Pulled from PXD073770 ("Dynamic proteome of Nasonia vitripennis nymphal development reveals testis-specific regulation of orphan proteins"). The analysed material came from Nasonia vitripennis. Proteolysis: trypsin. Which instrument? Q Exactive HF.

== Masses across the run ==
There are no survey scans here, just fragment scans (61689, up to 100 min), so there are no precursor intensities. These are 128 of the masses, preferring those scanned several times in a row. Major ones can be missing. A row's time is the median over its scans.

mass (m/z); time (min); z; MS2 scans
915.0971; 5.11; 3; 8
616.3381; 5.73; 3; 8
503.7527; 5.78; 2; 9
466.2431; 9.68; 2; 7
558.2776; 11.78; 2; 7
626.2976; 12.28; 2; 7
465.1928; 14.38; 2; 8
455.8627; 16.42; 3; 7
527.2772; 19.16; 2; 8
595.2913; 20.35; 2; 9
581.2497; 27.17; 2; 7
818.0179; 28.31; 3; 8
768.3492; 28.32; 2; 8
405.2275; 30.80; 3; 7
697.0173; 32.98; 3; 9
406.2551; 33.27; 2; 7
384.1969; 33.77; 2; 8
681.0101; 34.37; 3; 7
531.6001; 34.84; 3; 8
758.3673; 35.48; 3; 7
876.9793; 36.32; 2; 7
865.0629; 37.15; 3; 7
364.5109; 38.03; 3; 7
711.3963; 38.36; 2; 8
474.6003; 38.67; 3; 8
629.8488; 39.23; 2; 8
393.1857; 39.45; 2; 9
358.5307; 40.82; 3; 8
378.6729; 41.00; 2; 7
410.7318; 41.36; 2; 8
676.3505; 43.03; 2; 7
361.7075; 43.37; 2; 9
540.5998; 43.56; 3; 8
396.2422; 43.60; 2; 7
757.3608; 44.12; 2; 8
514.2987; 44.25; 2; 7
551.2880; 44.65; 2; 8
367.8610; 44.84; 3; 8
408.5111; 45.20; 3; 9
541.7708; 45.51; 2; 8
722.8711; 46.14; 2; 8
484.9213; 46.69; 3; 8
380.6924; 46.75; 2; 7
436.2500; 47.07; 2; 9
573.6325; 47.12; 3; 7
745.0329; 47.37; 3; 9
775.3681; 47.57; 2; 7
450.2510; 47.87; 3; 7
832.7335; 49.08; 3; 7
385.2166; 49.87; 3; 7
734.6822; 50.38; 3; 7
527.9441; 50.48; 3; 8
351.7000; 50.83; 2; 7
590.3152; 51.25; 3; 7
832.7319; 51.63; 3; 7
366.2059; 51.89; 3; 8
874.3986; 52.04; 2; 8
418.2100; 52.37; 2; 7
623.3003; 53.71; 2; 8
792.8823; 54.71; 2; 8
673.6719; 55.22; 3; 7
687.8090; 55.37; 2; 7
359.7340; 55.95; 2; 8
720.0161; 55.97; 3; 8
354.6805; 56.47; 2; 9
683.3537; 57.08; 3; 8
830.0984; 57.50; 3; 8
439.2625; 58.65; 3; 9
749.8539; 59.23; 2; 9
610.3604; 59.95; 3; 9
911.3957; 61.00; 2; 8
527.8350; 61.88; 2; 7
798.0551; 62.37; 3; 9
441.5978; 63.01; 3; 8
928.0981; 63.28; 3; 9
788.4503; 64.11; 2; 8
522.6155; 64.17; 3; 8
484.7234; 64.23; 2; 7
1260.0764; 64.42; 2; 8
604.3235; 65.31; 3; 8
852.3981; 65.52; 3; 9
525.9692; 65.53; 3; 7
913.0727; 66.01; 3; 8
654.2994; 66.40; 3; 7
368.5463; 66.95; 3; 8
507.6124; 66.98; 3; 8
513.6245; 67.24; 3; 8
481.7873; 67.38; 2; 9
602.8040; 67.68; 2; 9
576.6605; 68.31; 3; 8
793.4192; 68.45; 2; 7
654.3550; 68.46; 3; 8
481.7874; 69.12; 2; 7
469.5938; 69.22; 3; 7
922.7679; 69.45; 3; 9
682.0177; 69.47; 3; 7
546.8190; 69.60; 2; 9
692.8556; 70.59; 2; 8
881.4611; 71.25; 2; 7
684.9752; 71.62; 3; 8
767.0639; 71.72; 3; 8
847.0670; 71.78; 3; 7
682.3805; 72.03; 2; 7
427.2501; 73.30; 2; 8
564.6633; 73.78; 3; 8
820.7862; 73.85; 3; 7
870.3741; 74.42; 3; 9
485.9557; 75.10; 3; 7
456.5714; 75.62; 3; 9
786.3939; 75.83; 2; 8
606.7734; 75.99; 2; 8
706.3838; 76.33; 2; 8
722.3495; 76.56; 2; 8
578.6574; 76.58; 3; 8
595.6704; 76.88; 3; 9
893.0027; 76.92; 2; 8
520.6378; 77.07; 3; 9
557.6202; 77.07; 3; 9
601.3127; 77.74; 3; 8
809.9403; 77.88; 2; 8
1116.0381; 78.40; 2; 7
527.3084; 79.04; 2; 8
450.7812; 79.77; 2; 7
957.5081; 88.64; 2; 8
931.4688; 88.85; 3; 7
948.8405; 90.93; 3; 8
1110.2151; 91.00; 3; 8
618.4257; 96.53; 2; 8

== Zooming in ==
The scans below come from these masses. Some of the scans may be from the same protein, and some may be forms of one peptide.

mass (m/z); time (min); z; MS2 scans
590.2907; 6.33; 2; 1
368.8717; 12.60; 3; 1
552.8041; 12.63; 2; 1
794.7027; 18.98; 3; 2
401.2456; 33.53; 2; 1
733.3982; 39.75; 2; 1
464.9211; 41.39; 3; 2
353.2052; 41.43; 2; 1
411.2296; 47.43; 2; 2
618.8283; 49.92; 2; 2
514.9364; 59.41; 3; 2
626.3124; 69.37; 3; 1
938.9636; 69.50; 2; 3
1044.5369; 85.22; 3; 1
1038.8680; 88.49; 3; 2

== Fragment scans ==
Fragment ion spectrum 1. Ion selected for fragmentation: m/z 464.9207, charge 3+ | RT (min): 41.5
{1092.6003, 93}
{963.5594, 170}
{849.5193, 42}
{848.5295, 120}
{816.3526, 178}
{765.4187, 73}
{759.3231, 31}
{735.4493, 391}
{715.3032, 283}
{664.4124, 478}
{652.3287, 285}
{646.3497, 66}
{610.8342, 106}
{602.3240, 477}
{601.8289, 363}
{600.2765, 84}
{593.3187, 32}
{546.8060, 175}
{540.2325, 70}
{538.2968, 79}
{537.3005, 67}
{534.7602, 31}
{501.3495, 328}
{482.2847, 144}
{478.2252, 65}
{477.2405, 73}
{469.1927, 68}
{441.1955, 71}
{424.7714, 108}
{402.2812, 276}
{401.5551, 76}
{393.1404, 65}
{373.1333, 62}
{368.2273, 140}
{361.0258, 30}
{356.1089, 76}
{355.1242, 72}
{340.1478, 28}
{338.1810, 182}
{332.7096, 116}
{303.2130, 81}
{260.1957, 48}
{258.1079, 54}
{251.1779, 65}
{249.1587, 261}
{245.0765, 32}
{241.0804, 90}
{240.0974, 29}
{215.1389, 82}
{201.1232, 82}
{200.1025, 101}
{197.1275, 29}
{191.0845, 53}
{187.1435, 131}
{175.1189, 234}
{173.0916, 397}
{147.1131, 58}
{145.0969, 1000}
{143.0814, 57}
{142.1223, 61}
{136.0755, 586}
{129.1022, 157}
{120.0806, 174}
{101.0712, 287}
Proposed peptides:
#1 TAQEDLAYVVKR	99%
What each peak is:
175.1189 y1
303.2130 y2
402.2812 y3
501.3495 y4
251.1779 y4++
664.4124 y5
332.7096 y5++
735.4493 y6
368.2273 y6++
848.5295 y7
424.7714 y7++
963.5594 y8
482.2847 y8++
1092.6003 y9
546.8060 y9++
610.8342 y10++
646.3497 y11++
173.0916 b2
538.2968 y9-NH3++
601.8289 y10-H2O++
602.3240 y10-NH3++
145.0969 a2
200.1025 internal AQ
240.0974 internal QE-H2O
245.0765 internal ED
258.1079 internal QE
355.1242 internal QED-H2O
373.1333 internal QED
101.0712 Imm-Q
136.0755 Imm-Y

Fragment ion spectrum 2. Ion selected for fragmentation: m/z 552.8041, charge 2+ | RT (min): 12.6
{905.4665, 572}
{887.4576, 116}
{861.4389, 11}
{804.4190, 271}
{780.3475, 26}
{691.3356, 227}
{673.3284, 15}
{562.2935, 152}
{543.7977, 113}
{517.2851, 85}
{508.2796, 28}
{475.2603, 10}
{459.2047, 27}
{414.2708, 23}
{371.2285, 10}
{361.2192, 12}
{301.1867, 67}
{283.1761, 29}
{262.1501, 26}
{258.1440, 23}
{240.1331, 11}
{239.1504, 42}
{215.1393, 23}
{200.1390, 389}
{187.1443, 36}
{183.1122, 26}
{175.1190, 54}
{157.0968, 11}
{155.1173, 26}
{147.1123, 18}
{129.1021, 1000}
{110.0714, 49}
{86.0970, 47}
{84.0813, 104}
Proposed peptides:
#1 AKTLESNVSR	99%
What each peak is:
175.1190 y1
262.1501 y2
361.2192 y3
475.2603 y4
562.2935 y5
691.3356 y6
804.4190 y7
905.4665 y8
517.2851 y9++
200.1390 b2
301.1867 b3
414.2708 b4
673.3284 y6-H2O
887.4576 y8-H2O
508.2796 y9-H2O++
183.1122 b2-NH3
283.1761 b3-H2O
543.7977 precursor-H2O++
187.1443 internal TL-CO
215.1393 internal TL
84.0813 Imm-K-NH3
86.0970 Imm-L/I

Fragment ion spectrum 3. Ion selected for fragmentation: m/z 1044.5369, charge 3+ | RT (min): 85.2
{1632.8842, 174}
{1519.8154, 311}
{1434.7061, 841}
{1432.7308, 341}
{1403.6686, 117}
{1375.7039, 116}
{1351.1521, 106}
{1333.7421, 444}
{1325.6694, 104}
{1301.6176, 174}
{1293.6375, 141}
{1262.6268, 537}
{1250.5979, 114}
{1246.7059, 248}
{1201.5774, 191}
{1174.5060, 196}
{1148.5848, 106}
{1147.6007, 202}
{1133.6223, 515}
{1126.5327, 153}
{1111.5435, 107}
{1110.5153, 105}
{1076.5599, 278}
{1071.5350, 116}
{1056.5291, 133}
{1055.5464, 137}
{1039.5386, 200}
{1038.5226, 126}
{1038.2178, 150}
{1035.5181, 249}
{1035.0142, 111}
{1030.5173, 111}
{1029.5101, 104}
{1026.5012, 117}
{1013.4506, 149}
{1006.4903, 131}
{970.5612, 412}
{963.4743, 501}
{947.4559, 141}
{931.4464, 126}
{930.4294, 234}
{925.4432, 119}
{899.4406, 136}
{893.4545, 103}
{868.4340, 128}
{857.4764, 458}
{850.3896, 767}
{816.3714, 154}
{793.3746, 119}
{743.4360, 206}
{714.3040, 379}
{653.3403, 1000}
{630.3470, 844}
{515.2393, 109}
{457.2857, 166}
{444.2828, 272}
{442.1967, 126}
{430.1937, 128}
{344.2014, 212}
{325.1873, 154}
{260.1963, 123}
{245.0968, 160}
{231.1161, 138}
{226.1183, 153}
Proposed peptides:
#1 GDKDVTAENPM[Oxidation]PQVLWSLYLNLPASDIK selected as M+1	98%
What each peak is:
260.1963 y2
630.3470 y6
743.4360 y7
857.4764 y8
970.5612 y9
1133.6223 y10
1246.7059 y11
1333.7421 y12
1519.8154 y13
1632.8842 y14
515.2393 b5
816.3714 b8
930.4294 b9
1174.5060 b11
899.4406 b16++
1110.5153 b11-CH4SO
1038.5226 precursor-NH3+++
325.1873 internal PQV

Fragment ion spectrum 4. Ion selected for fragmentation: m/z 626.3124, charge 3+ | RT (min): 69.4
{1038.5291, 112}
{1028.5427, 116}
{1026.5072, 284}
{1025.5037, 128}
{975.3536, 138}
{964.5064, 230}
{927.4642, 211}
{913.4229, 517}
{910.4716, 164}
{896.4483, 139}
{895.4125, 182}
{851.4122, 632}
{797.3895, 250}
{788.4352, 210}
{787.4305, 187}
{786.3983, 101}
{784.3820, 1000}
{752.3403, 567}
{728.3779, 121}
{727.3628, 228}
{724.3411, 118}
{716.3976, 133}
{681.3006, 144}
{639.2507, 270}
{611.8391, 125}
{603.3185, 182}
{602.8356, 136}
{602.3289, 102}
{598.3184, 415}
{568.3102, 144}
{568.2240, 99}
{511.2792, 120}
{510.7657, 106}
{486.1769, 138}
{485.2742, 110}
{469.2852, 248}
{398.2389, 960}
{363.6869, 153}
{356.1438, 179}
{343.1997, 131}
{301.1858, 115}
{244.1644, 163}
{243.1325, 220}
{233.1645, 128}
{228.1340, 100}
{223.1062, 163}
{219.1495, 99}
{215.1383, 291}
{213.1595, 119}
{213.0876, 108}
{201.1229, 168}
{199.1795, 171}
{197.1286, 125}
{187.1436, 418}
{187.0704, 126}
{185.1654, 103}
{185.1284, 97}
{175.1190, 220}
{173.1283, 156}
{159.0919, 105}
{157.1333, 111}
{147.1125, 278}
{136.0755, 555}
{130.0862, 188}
Proposed peptides:
#1 APDPEEIVLEGEEAPGPK	99%
What each peak is:
147.1125 y1
244.1644 y2
301.1858 y3
398.2389 y4
598.3184 y6
727.3628 y7
784.3820 y8
913.4229 y9
1026.5072 y10
752.3403 b7
851.4122 b8
130.0862 y1-NH3
895.4125 y9-H2O
185.1654 internal IV-CO
187.0704 internal EG
213.0876 internal PD
213.1595 internal IV
215.1383 internal EI-CO
243.1325 internal EI
356.1438 internal PEE
568.2240 internal PDPEE

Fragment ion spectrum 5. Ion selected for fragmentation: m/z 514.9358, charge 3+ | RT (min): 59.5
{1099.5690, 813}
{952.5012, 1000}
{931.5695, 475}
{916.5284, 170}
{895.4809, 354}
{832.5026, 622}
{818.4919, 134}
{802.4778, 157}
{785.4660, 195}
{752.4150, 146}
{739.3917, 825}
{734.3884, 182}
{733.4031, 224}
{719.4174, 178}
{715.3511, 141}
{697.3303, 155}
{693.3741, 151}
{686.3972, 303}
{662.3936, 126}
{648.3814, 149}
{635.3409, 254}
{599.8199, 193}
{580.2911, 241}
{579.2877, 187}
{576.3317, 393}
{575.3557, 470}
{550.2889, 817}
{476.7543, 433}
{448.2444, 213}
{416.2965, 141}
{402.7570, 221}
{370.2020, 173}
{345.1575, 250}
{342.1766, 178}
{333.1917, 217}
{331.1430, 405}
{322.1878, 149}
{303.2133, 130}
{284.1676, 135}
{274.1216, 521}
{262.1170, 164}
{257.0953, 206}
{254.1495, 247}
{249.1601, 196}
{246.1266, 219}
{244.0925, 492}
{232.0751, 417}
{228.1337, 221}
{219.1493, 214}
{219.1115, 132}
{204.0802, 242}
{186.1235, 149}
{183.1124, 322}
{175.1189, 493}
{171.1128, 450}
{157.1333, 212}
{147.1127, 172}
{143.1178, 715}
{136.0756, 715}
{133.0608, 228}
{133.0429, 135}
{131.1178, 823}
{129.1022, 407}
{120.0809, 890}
Proposed peptides:
#1 LC[Carbamidomethyl]AVFGGVYC[Carbamidomethyl]LKR	99%
What each peak is:
175.1189 y1
303.2133 y2
416.2965 y3
576.3317 y4
739.3917 y5
370.2020 y5++
895.4809 y7
448.2444 y7++
952.5012 y8
476.7543 y8++
1099.5690 y9
550.2889 y9++
599.8199 y10++
635.3409 y11++
715.3511 y12++
274.1216 b2
345.1575 b3
246.1266 a2
143.1178 internal AV-CO
171.1128 internal AV
204.0802 internal C[Carbamidomethyl]A-CO
232.0751 internal C[Carbamidomethyl]A
262.1170 internal FGG
331.1430 internal C[Carbamidomethyl]AV
120.0809 Imm-F
133.0429 Imm-C(cam)
136.0756 Imm-Y

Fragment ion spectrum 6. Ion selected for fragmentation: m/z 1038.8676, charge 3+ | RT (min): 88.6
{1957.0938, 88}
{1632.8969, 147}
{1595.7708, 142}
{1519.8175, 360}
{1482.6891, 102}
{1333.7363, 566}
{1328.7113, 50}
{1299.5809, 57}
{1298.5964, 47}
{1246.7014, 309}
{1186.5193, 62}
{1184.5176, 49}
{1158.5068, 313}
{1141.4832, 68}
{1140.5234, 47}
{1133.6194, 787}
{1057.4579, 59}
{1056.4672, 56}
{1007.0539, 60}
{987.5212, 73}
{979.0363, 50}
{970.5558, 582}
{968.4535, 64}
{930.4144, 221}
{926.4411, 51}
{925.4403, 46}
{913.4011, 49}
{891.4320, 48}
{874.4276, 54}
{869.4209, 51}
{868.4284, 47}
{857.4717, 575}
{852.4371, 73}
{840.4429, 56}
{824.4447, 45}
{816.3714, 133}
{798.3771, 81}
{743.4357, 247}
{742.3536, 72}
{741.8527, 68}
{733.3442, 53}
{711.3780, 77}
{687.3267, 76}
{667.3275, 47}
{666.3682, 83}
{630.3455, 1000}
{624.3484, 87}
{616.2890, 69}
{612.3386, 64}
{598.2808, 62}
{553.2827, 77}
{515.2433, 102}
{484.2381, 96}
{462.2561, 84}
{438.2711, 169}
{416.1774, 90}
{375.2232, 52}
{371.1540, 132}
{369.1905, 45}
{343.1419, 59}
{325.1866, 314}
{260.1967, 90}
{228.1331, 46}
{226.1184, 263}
Proposed peptides:
#1 GDKDVTAENPMPQVLWSLYLNLPASDIK	99%
What each peak is:
260.1967 y2
375.2232 y3
462.2561 y4
630.3455 y6
743.4357 y7
857.4717 y8
970.5558 y9
1133.6194 y10
1246.7014 y11
1333.7363 y12
1519.8175 y13
1632.8969 y14
1957.0938 y17
979.0363 y17++
416.1774 b4
515.2433 b5
616.2890 b6
687.3267 b7
816.3714 b8
930.4144 b9
1158.5068 b11
1482.6891 b14
741.8527 b14++
1595.7708 b15
891.4320 b16++
612.3386 y6-H2O
840.4429 y8-NH3
598.2808 b6-H2O
1141.4832 b11-NH3
226.1184 internal PQ
228.1331 internal QV
325.1866 internal PQV
343.1419 internal NPM
371.1540 internal PASD
438.2711 internal PQVL
484.2381 internal PASDI
553.2827 internal PMPQV
624.3484 internal PQVLW
666.3682 internal PMPQVL
711.3780 internal PQVLWS
742.3536 b14++ 13C

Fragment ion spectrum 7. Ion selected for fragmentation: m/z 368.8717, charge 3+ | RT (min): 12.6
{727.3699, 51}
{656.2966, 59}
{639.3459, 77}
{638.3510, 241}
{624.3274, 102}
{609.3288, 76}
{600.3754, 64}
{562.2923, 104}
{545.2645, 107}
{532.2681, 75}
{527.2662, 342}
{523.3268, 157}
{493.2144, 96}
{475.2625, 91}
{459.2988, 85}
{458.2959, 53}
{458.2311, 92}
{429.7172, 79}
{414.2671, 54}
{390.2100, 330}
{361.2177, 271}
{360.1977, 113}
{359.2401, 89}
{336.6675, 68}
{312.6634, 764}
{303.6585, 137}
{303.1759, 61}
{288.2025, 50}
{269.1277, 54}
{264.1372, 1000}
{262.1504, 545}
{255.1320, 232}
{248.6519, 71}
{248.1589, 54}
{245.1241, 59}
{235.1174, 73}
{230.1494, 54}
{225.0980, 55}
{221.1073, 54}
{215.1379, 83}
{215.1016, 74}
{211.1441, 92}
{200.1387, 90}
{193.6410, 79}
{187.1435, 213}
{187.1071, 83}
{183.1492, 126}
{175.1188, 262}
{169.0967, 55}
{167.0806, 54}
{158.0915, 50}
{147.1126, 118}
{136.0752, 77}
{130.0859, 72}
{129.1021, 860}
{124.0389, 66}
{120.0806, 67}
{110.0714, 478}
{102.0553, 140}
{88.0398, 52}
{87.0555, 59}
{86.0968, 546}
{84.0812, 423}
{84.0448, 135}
Same neutral mass as scan 2, at another charge and at about the same time. Recurring here: scan 2's b2, b4, y1, y2, y3, y4 and y5.
Proposed peptides:
#1 AKTLESNVSR	99%
What each peak is:
175.1188 y1
262.1504 y2
361.2177 y3
475.2625 y4
562.2923 y5
200.1387 b2
414.2671 b4
158.0915 y1-NH3
245.1241 y2-NH3
458.2311 y4-NH3
545.2645 y5-NH3
84.0448 Imm-E-H2O
84.0812 Imm-K-NH3
86.0968 Imm-L/I
87.0555 Imm-N
102.0553 Imm-E

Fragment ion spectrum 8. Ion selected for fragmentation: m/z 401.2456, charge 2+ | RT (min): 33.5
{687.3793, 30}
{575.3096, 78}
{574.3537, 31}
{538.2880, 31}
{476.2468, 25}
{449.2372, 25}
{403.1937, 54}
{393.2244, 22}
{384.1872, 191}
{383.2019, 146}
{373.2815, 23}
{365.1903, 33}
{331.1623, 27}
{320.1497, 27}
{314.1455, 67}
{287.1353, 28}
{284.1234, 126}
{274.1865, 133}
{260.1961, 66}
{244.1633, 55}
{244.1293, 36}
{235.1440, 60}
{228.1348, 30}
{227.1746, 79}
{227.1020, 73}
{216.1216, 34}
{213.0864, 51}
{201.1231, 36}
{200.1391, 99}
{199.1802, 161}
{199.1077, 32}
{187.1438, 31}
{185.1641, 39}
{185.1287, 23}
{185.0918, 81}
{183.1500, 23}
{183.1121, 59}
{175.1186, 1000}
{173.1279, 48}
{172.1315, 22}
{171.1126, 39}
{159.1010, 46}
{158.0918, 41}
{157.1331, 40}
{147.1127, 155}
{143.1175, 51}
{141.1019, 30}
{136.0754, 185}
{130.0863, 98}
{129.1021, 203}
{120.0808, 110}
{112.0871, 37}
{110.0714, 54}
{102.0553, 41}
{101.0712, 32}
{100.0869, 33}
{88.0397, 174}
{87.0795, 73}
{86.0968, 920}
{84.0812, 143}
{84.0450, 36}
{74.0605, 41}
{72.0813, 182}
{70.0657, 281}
Proposed peptides:
#1 ILVSDVR	35%
What each peak is:
175.1186 y1
274.1865 y2
476.2468 y4
575.3096 y5
227.1746 b2
158.0918 y1-NH3
199.1802 a2
72.0813 Imm-V
86.0968 Imm-L/I
88.0397 Imm-D
112.0871 Imm-R-NH3

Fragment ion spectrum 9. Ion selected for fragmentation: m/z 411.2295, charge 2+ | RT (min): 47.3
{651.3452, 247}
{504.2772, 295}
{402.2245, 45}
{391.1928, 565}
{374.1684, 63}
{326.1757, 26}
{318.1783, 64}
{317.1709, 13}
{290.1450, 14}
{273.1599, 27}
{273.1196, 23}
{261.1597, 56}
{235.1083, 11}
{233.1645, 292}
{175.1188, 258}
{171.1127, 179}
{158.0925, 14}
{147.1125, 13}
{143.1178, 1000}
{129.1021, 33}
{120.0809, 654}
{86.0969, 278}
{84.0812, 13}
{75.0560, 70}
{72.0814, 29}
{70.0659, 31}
Proposed peptides:
#1 GIFITDR	99%
What each peak is:
175.1188 y1
290.1450 y2
391.1928 y3
504.2772 y4
651.3452 y5
326.1757 y5++
171.1127 b2
318.1783 b3
158.0925 y1-NH3
273.1196 y2-NH3
374.1684 y3-NH3
317.1709 y5-H2O++
143.1178 a2
402.2245 precursor-H2O++
233.1645 internal IF-CO
261.1597 internal IF
86.0969 Imm-L/I
120.0809 Imm-F

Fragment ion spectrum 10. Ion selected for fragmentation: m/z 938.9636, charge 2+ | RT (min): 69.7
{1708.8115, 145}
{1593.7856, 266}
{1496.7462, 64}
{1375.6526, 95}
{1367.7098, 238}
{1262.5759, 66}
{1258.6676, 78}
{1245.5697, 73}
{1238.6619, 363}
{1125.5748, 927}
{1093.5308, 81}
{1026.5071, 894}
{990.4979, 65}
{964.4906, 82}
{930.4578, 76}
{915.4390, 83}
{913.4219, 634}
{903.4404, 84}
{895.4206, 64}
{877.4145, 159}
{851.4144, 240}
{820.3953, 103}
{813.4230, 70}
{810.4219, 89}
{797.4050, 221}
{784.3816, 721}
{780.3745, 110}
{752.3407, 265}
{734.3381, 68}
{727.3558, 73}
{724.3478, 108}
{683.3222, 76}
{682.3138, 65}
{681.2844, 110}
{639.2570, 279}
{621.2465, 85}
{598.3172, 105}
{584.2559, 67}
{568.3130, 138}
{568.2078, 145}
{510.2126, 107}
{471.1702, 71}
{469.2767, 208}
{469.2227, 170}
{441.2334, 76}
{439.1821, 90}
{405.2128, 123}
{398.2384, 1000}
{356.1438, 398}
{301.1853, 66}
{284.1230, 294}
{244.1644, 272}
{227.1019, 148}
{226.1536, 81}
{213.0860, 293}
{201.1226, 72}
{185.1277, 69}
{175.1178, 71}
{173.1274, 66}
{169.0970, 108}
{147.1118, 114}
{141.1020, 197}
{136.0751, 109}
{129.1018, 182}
The same neutral mass as scan 4, at another charge and at about the same time. The peaks in common include that scan's y2, y3, y4, y6, y7, y8, y9 and y10.
Proposed peptides:
#1 APDPEEIVLEGEEAPGPK	99%
What each peak is:
147.1118 y1
244.1644 y2
301.1853 y3
398.2384 y4
469.2767 y5
598.3172 y6
727.3558 y7
784.3816 y8
913.4219 y9
1026.5071 y10
1125.5748 y11
1238.6619 y12
1367.7098 y13
1496.7462 y14
1593.7856 y15
797.4050 y15++
1708.8115 y16
903.4404 y17++
169.0970 b2
284.1230 b3
510.2126 b5
639.2570 b6
752.3407 b7
851.4144 b8
964.4906 b9
1093.5308 b10
129.1018 y1-H2O
226.1536 y2-H2O
895.4206 y9-H2O
621.2465 b6-H2O
734.3381 b7-H2O
141.1020 a2
724.3478 a7
930.4578 precursor-NH3++
213.0860 internal PD
227.1019 internal PE
356.1438 internal PEE
439.1821 internal PDPE
471.1702 internal DPEE

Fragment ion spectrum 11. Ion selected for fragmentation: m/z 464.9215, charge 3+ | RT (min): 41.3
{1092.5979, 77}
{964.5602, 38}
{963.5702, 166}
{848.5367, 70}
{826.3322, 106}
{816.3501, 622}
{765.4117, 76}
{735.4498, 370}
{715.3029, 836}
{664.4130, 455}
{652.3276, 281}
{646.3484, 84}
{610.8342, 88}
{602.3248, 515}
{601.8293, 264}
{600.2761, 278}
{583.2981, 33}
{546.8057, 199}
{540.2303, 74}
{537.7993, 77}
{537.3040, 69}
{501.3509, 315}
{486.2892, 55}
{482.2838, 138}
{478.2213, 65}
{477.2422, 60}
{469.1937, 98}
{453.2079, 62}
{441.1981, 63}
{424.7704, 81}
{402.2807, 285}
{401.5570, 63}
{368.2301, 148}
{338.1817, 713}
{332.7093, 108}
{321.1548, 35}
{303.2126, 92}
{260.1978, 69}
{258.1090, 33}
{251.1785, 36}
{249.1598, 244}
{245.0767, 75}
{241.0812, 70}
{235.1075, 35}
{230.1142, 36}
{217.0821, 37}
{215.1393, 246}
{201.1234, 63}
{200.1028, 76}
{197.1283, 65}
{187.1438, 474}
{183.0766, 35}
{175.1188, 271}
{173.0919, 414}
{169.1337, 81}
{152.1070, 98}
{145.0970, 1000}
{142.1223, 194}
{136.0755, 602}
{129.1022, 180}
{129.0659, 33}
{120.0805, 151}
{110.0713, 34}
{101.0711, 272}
The same precursor as scan 1 and at about the same time. Shared peaks include that scan's y7, y7++, y8, y8++, y9, y9++, y10++ and y11++.
Proposed peptides:
#1 TAQEDLAYVVKR	99%
What each peak is:
175.1188 y1
303.2126 y2
402.2807 y3
501.3509 y4
251.1785 y4++
664.4130 y5
332.7093 y5++
735.4498 y6
368.2301 y6++
848.5367 y7
424.7704 y7++
963.5702 y8
482.2838 y8++
1092.5979 y9
546.8057 y9++
610.8342 y10++
646.3484 y11++
173.0919 b2
537.7993 y9-H2O++
601.8293 y10-H2O++
602.3248 y10-NH3++
145.0970 a2
200.1028 internal AQ
217.0821 internal ED-CO
230.1142 internal QE-CO
235.1075 internal AY
245.0767 internal ED
258.1090 internal QE
101.0711 Imm-Q
136.0755 Imm-Y

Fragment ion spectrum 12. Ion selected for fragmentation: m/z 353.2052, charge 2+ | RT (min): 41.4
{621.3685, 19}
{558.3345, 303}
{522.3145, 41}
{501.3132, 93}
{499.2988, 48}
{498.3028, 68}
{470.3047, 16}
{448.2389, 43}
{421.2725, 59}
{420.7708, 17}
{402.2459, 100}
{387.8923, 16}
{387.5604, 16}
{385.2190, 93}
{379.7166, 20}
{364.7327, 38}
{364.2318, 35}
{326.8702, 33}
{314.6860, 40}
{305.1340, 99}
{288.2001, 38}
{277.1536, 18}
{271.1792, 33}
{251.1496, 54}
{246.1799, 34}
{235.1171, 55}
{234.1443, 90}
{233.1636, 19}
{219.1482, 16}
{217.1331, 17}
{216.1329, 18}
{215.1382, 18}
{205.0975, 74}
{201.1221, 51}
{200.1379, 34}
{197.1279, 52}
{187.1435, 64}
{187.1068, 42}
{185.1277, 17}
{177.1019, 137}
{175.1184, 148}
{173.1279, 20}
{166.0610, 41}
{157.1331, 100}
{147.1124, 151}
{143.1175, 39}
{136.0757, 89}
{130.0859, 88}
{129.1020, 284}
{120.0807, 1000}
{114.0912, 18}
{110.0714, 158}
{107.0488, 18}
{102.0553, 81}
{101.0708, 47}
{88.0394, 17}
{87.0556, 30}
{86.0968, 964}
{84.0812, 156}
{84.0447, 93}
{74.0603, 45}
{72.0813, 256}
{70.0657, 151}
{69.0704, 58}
Proposed peptides: no reliable match

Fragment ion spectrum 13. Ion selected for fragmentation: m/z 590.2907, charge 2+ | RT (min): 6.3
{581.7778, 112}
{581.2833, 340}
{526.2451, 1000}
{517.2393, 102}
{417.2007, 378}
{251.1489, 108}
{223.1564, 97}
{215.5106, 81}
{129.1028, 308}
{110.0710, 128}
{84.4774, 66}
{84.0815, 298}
Proposed peptides: unknown

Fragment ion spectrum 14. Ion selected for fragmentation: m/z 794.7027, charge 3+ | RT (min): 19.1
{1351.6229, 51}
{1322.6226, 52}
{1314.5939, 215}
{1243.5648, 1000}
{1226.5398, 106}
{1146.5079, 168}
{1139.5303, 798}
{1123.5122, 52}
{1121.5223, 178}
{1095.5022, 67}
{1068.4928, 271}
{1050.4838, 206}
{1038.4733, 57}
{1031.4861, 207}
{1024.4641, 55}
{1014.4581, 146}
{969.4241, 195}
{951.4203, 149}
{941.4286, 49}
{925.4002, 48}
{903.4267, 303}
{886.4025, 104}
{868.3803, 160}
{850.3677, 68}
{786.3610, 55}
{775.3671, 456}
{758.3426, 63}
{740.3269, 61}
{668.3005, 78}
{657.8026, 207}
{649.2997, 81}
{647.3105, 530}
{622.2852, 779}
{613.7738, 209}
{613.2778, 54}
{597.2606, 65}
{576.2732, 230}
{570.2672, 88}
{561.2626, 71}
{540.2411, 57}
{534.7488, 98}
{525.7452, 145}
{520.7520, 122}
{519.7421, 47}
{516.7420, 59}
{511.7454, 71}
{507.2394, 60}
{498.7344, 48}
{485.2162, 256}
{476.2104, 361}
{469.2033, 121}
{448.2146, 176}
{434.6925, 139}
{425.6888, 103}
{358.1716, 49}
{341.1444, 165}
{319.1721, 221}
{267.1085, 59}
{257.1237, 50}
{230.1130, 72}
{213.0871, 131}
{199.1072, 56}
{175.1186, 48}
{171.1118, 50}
Proposed peptides:
#1 TPTDSHTQTVAPDQQQAQEGSR	99%
What each peak is:
175.1186 y1
319.1721 y3
448.2146 y4
576.2732 y5
647.3105 y6
775.3671 y7
903.4267 y8
1031.4861 y9
1146.5079 y10
1243.5648 y11
622.2852 y11++
1314.5939 y12
657.8026 y12++
199.1072 b2
868.3803 b8
434.6925 b8++
969.4241 b9
485.2162 b9++
1068.4928 b10
534.7488 b10++
1139.5303 b11
570.2672 b11++
758.3426 y7-NH3
886.4025 y8-NH3
1014.4581 y9-NH3
507.2394 y9-H2O++
1226.5398 y11-NH3
613.2778 y11-H2O++
613.7738 y11-NH3++
850.3677 b8-H2O
425.6888 b8-H2O++
951.4203 b9-H2O
476.2104 b9-H2O++
1050.4838 b10-H2O
525.7452 b10-H2O++
1121.5223 b11-H2O
561.2626 b11-H2O++
171.1118 a2
941.4286 a9
213.0871 internal PD
230.1130 internal TQ
257.1237 internal QQ
341.1444 internal PDQ
469.2033 internal PDQQ
597.2606 internal PDQQQ
668.3005 internal PDQQQA

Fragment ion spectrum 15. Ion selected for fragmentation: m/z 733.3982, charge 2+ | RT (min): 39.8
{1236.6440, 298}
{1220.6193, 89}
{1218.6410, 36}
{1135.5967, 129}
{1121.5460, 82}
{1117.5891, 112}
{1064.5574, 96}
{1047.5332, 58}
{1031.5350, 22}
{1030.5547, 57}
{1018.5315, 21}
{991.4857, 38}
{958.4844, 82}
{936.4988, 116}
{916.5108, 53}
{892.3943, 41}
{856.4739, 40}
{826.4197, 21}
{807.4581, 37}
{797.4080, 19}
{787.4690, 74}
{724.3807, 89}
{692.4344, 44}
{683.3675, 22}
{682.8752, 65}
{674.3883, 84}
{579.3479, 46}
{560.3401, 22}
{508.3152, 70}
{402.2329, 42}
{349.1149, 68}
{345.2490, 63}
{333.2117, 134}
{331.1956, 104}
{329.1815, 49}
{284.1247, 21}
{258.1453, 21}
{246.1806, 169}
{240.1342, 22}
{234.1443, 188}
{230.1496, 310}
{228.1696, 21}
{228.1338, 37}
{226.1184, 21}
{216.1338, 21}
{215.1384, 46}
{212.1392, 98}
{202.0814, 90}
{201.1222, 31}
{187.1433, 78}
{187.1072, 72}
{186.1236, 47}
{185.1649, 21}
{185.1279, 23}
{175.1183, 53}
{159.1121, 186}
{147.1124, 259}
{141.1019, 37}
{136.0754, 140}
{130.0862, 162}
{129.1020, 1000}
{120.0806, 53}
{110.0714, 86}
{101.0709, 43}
Proposed peptides:
#1 TKTAQEDLAYVVK	99%
What each peak is:
147.1124 y1
246.1806 y2
345.2490 y3
508.3152 y4
579.3479 y5
692.4344 y6
807.4581 y7
936.4988 y8
1064.5574 y9
1135.5967 y10
1236.6440 y11
682.8752 y12++
230.1496 b2
331.1956 b3
402.2329 b4
958.4844 b9
1121.5460 b10
1220.6193 b11
129.1020 y1-H2O
130.0862 y1-NH3
228.1696 y2-H2O
1047.5332 y9-NH3
1117.5891 y10-H2O
1218.6410 y11-H2O
212.1392 b2-H2O
185.1279 internal LA
101.0709 Imm-Q
136.0754 Imm-Y
Apparently also in the isolation window: SGGM[Oxidation]SNELNNIVSK (2+, m/z 733.35): b3 202.0814, y2 234.1443, y3 333.2117, b4 349.1149, y5 560.3401, y7 787.4690, y8 916.5108, y9 1030.5547

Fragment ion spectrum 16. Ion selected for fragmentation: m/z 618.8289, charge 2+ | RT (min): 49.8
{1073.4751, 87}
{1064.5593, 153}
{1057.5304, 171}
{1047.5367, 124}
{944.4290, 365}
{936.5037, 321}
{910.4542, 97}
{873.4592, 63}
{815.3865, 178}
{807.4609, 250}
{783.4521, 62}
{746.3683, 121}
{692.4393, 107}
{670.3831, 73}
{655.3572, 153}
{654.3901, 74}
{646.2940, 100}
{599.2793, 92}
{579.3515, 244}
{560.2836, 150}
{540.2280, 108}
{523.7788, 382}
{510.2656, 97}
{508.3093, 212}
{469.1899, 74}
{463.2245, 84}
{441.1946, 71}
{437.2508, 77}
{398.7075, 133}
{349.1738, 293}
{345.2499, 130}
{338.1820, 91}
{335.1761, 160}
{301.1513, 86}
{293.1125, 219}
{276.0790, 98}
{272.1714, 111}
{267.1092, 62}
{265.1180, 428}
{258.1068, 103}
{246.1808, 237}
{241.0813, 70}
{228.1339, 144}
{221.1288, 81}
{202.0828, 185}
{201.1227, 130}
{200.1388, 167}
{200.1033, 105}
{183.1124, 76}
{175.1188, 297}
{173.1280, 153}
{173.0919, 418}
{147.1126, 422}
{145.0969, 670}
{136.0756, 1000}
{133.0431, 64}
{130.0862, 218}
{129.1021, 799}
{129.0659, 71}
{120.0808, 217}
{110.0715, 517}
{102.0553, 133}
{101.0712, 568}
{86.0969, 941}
Against scan 1, this peptide measures about 156.10 Da lighter. The peaks in common include that scan's b2. Shifted by that mass: that scan's y2 to 147.1126 (y1 here), y3 to 246.1808 (y2 here), y4 to 345.2499 (y3 here), y5 to 508.3093 (y4 here), y6 to 579.3515 (y5 here).
Proposed peptides:
#1 TAQEDLAYVVK	99%
What each peak is:
147.1126 y1
246.1808 y2
345.2499 y3
508.3093 y4
579.3515 y5
692.4393 y6
807.4609 y7
936.5037 y8
1064.5593 y9
173.0919 b2
301.1513 b3
129.1021 y1-H2O
130.0862 y1-NH3
1047.5367 y9-NH3
523.7788 y9-H2O++
145.0969 a2
200.1033 internal AQ
258.1068 internal QE
86.0969 Imm-L/I
101.0712 Imm-Q
102.0553 Imm-E
136.0756 Imm-Y

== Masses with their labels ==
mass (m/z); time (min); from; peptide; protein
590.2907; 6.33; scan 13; unknown; -
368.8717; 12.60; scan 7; AKTLESNVSR; Rab proteins geranylgeranyltransferase component A (A0A7M7G2A1)
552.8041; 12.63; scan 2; AKTLESNVSR; Rab proteins geranylgeranyltransferase component A (A0A7M7G2A1)
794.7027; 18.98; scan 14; TPTDSHTQTVAPDQQQAQEGSR; Rab proteins geranylgeranyltransferase component A (A0A7M7G2A1)
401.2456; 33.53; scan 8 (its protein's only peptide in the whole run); ILVSDVR (only a guess); 5-oxoprolinase (A0A7M7Q4H5), if the peptide is right (rests on one peptide)
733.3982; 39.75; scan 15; TKTAQEDLAYVVK; Rab proteins geranylgeranyltransferase component A (A0A7M7G2A1)
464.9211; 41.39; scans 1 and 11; TAQEDLAYVVKR; Rab proteins geranylgeranyltransferase component A (A0A7M7G2A1)
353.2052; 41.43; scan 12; unknown; -
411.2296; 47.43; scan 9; GIFITDR; Rab proteins geranylgeranyltransferase component A (A0A7M7G2A1)
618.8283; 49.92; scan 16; TAQEDLAYVVK; Rab proteins geranylgeranyltransferase component A (A0A7M7G2A1)
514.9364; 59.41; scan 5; LC[Carbamidomethyl]AVFGGVYC[Carbamidomethyl]LKR; Rab proteins geranylgeranyltransferase component A (A0A7M7G2A1)
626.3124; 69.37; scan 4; APDPEEIVLEGEEAPGPK; Rab proteins geranylgeranyltransferase component A (A0A7M7G2A1)
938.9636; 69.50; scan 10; APDPEEIVLEGEEAPGPK; Rab proteins geranylgeranyltransferase component A (A0A7M7G2A1)
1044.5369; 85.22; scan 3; GDKDVTAENPM[Oxidation]PQVLWSLYLNLPASDIK selected as M+1; Rab proteins geranylgeranyltransferase component A (A0A7M7G2A1)
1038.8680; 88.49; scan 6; GDKDVTAENPMPQVLWSLYLNLPASDIK; Rab proteins geranylgeranyltransferase component A (A0A7M7G2A1)

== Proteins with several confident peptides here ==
- Scans 1, 2, 3, 4, 5, 6, 7, 9, 10, 11, 14, 15 and 16: 9 peptides of Rab proteins geranylgeranyltransferase component A (100116455, A0A7M7G2A1). These scans cover residues 318-330, 380-386, 437-450, 454-513 and 558-575 of its 597 residues.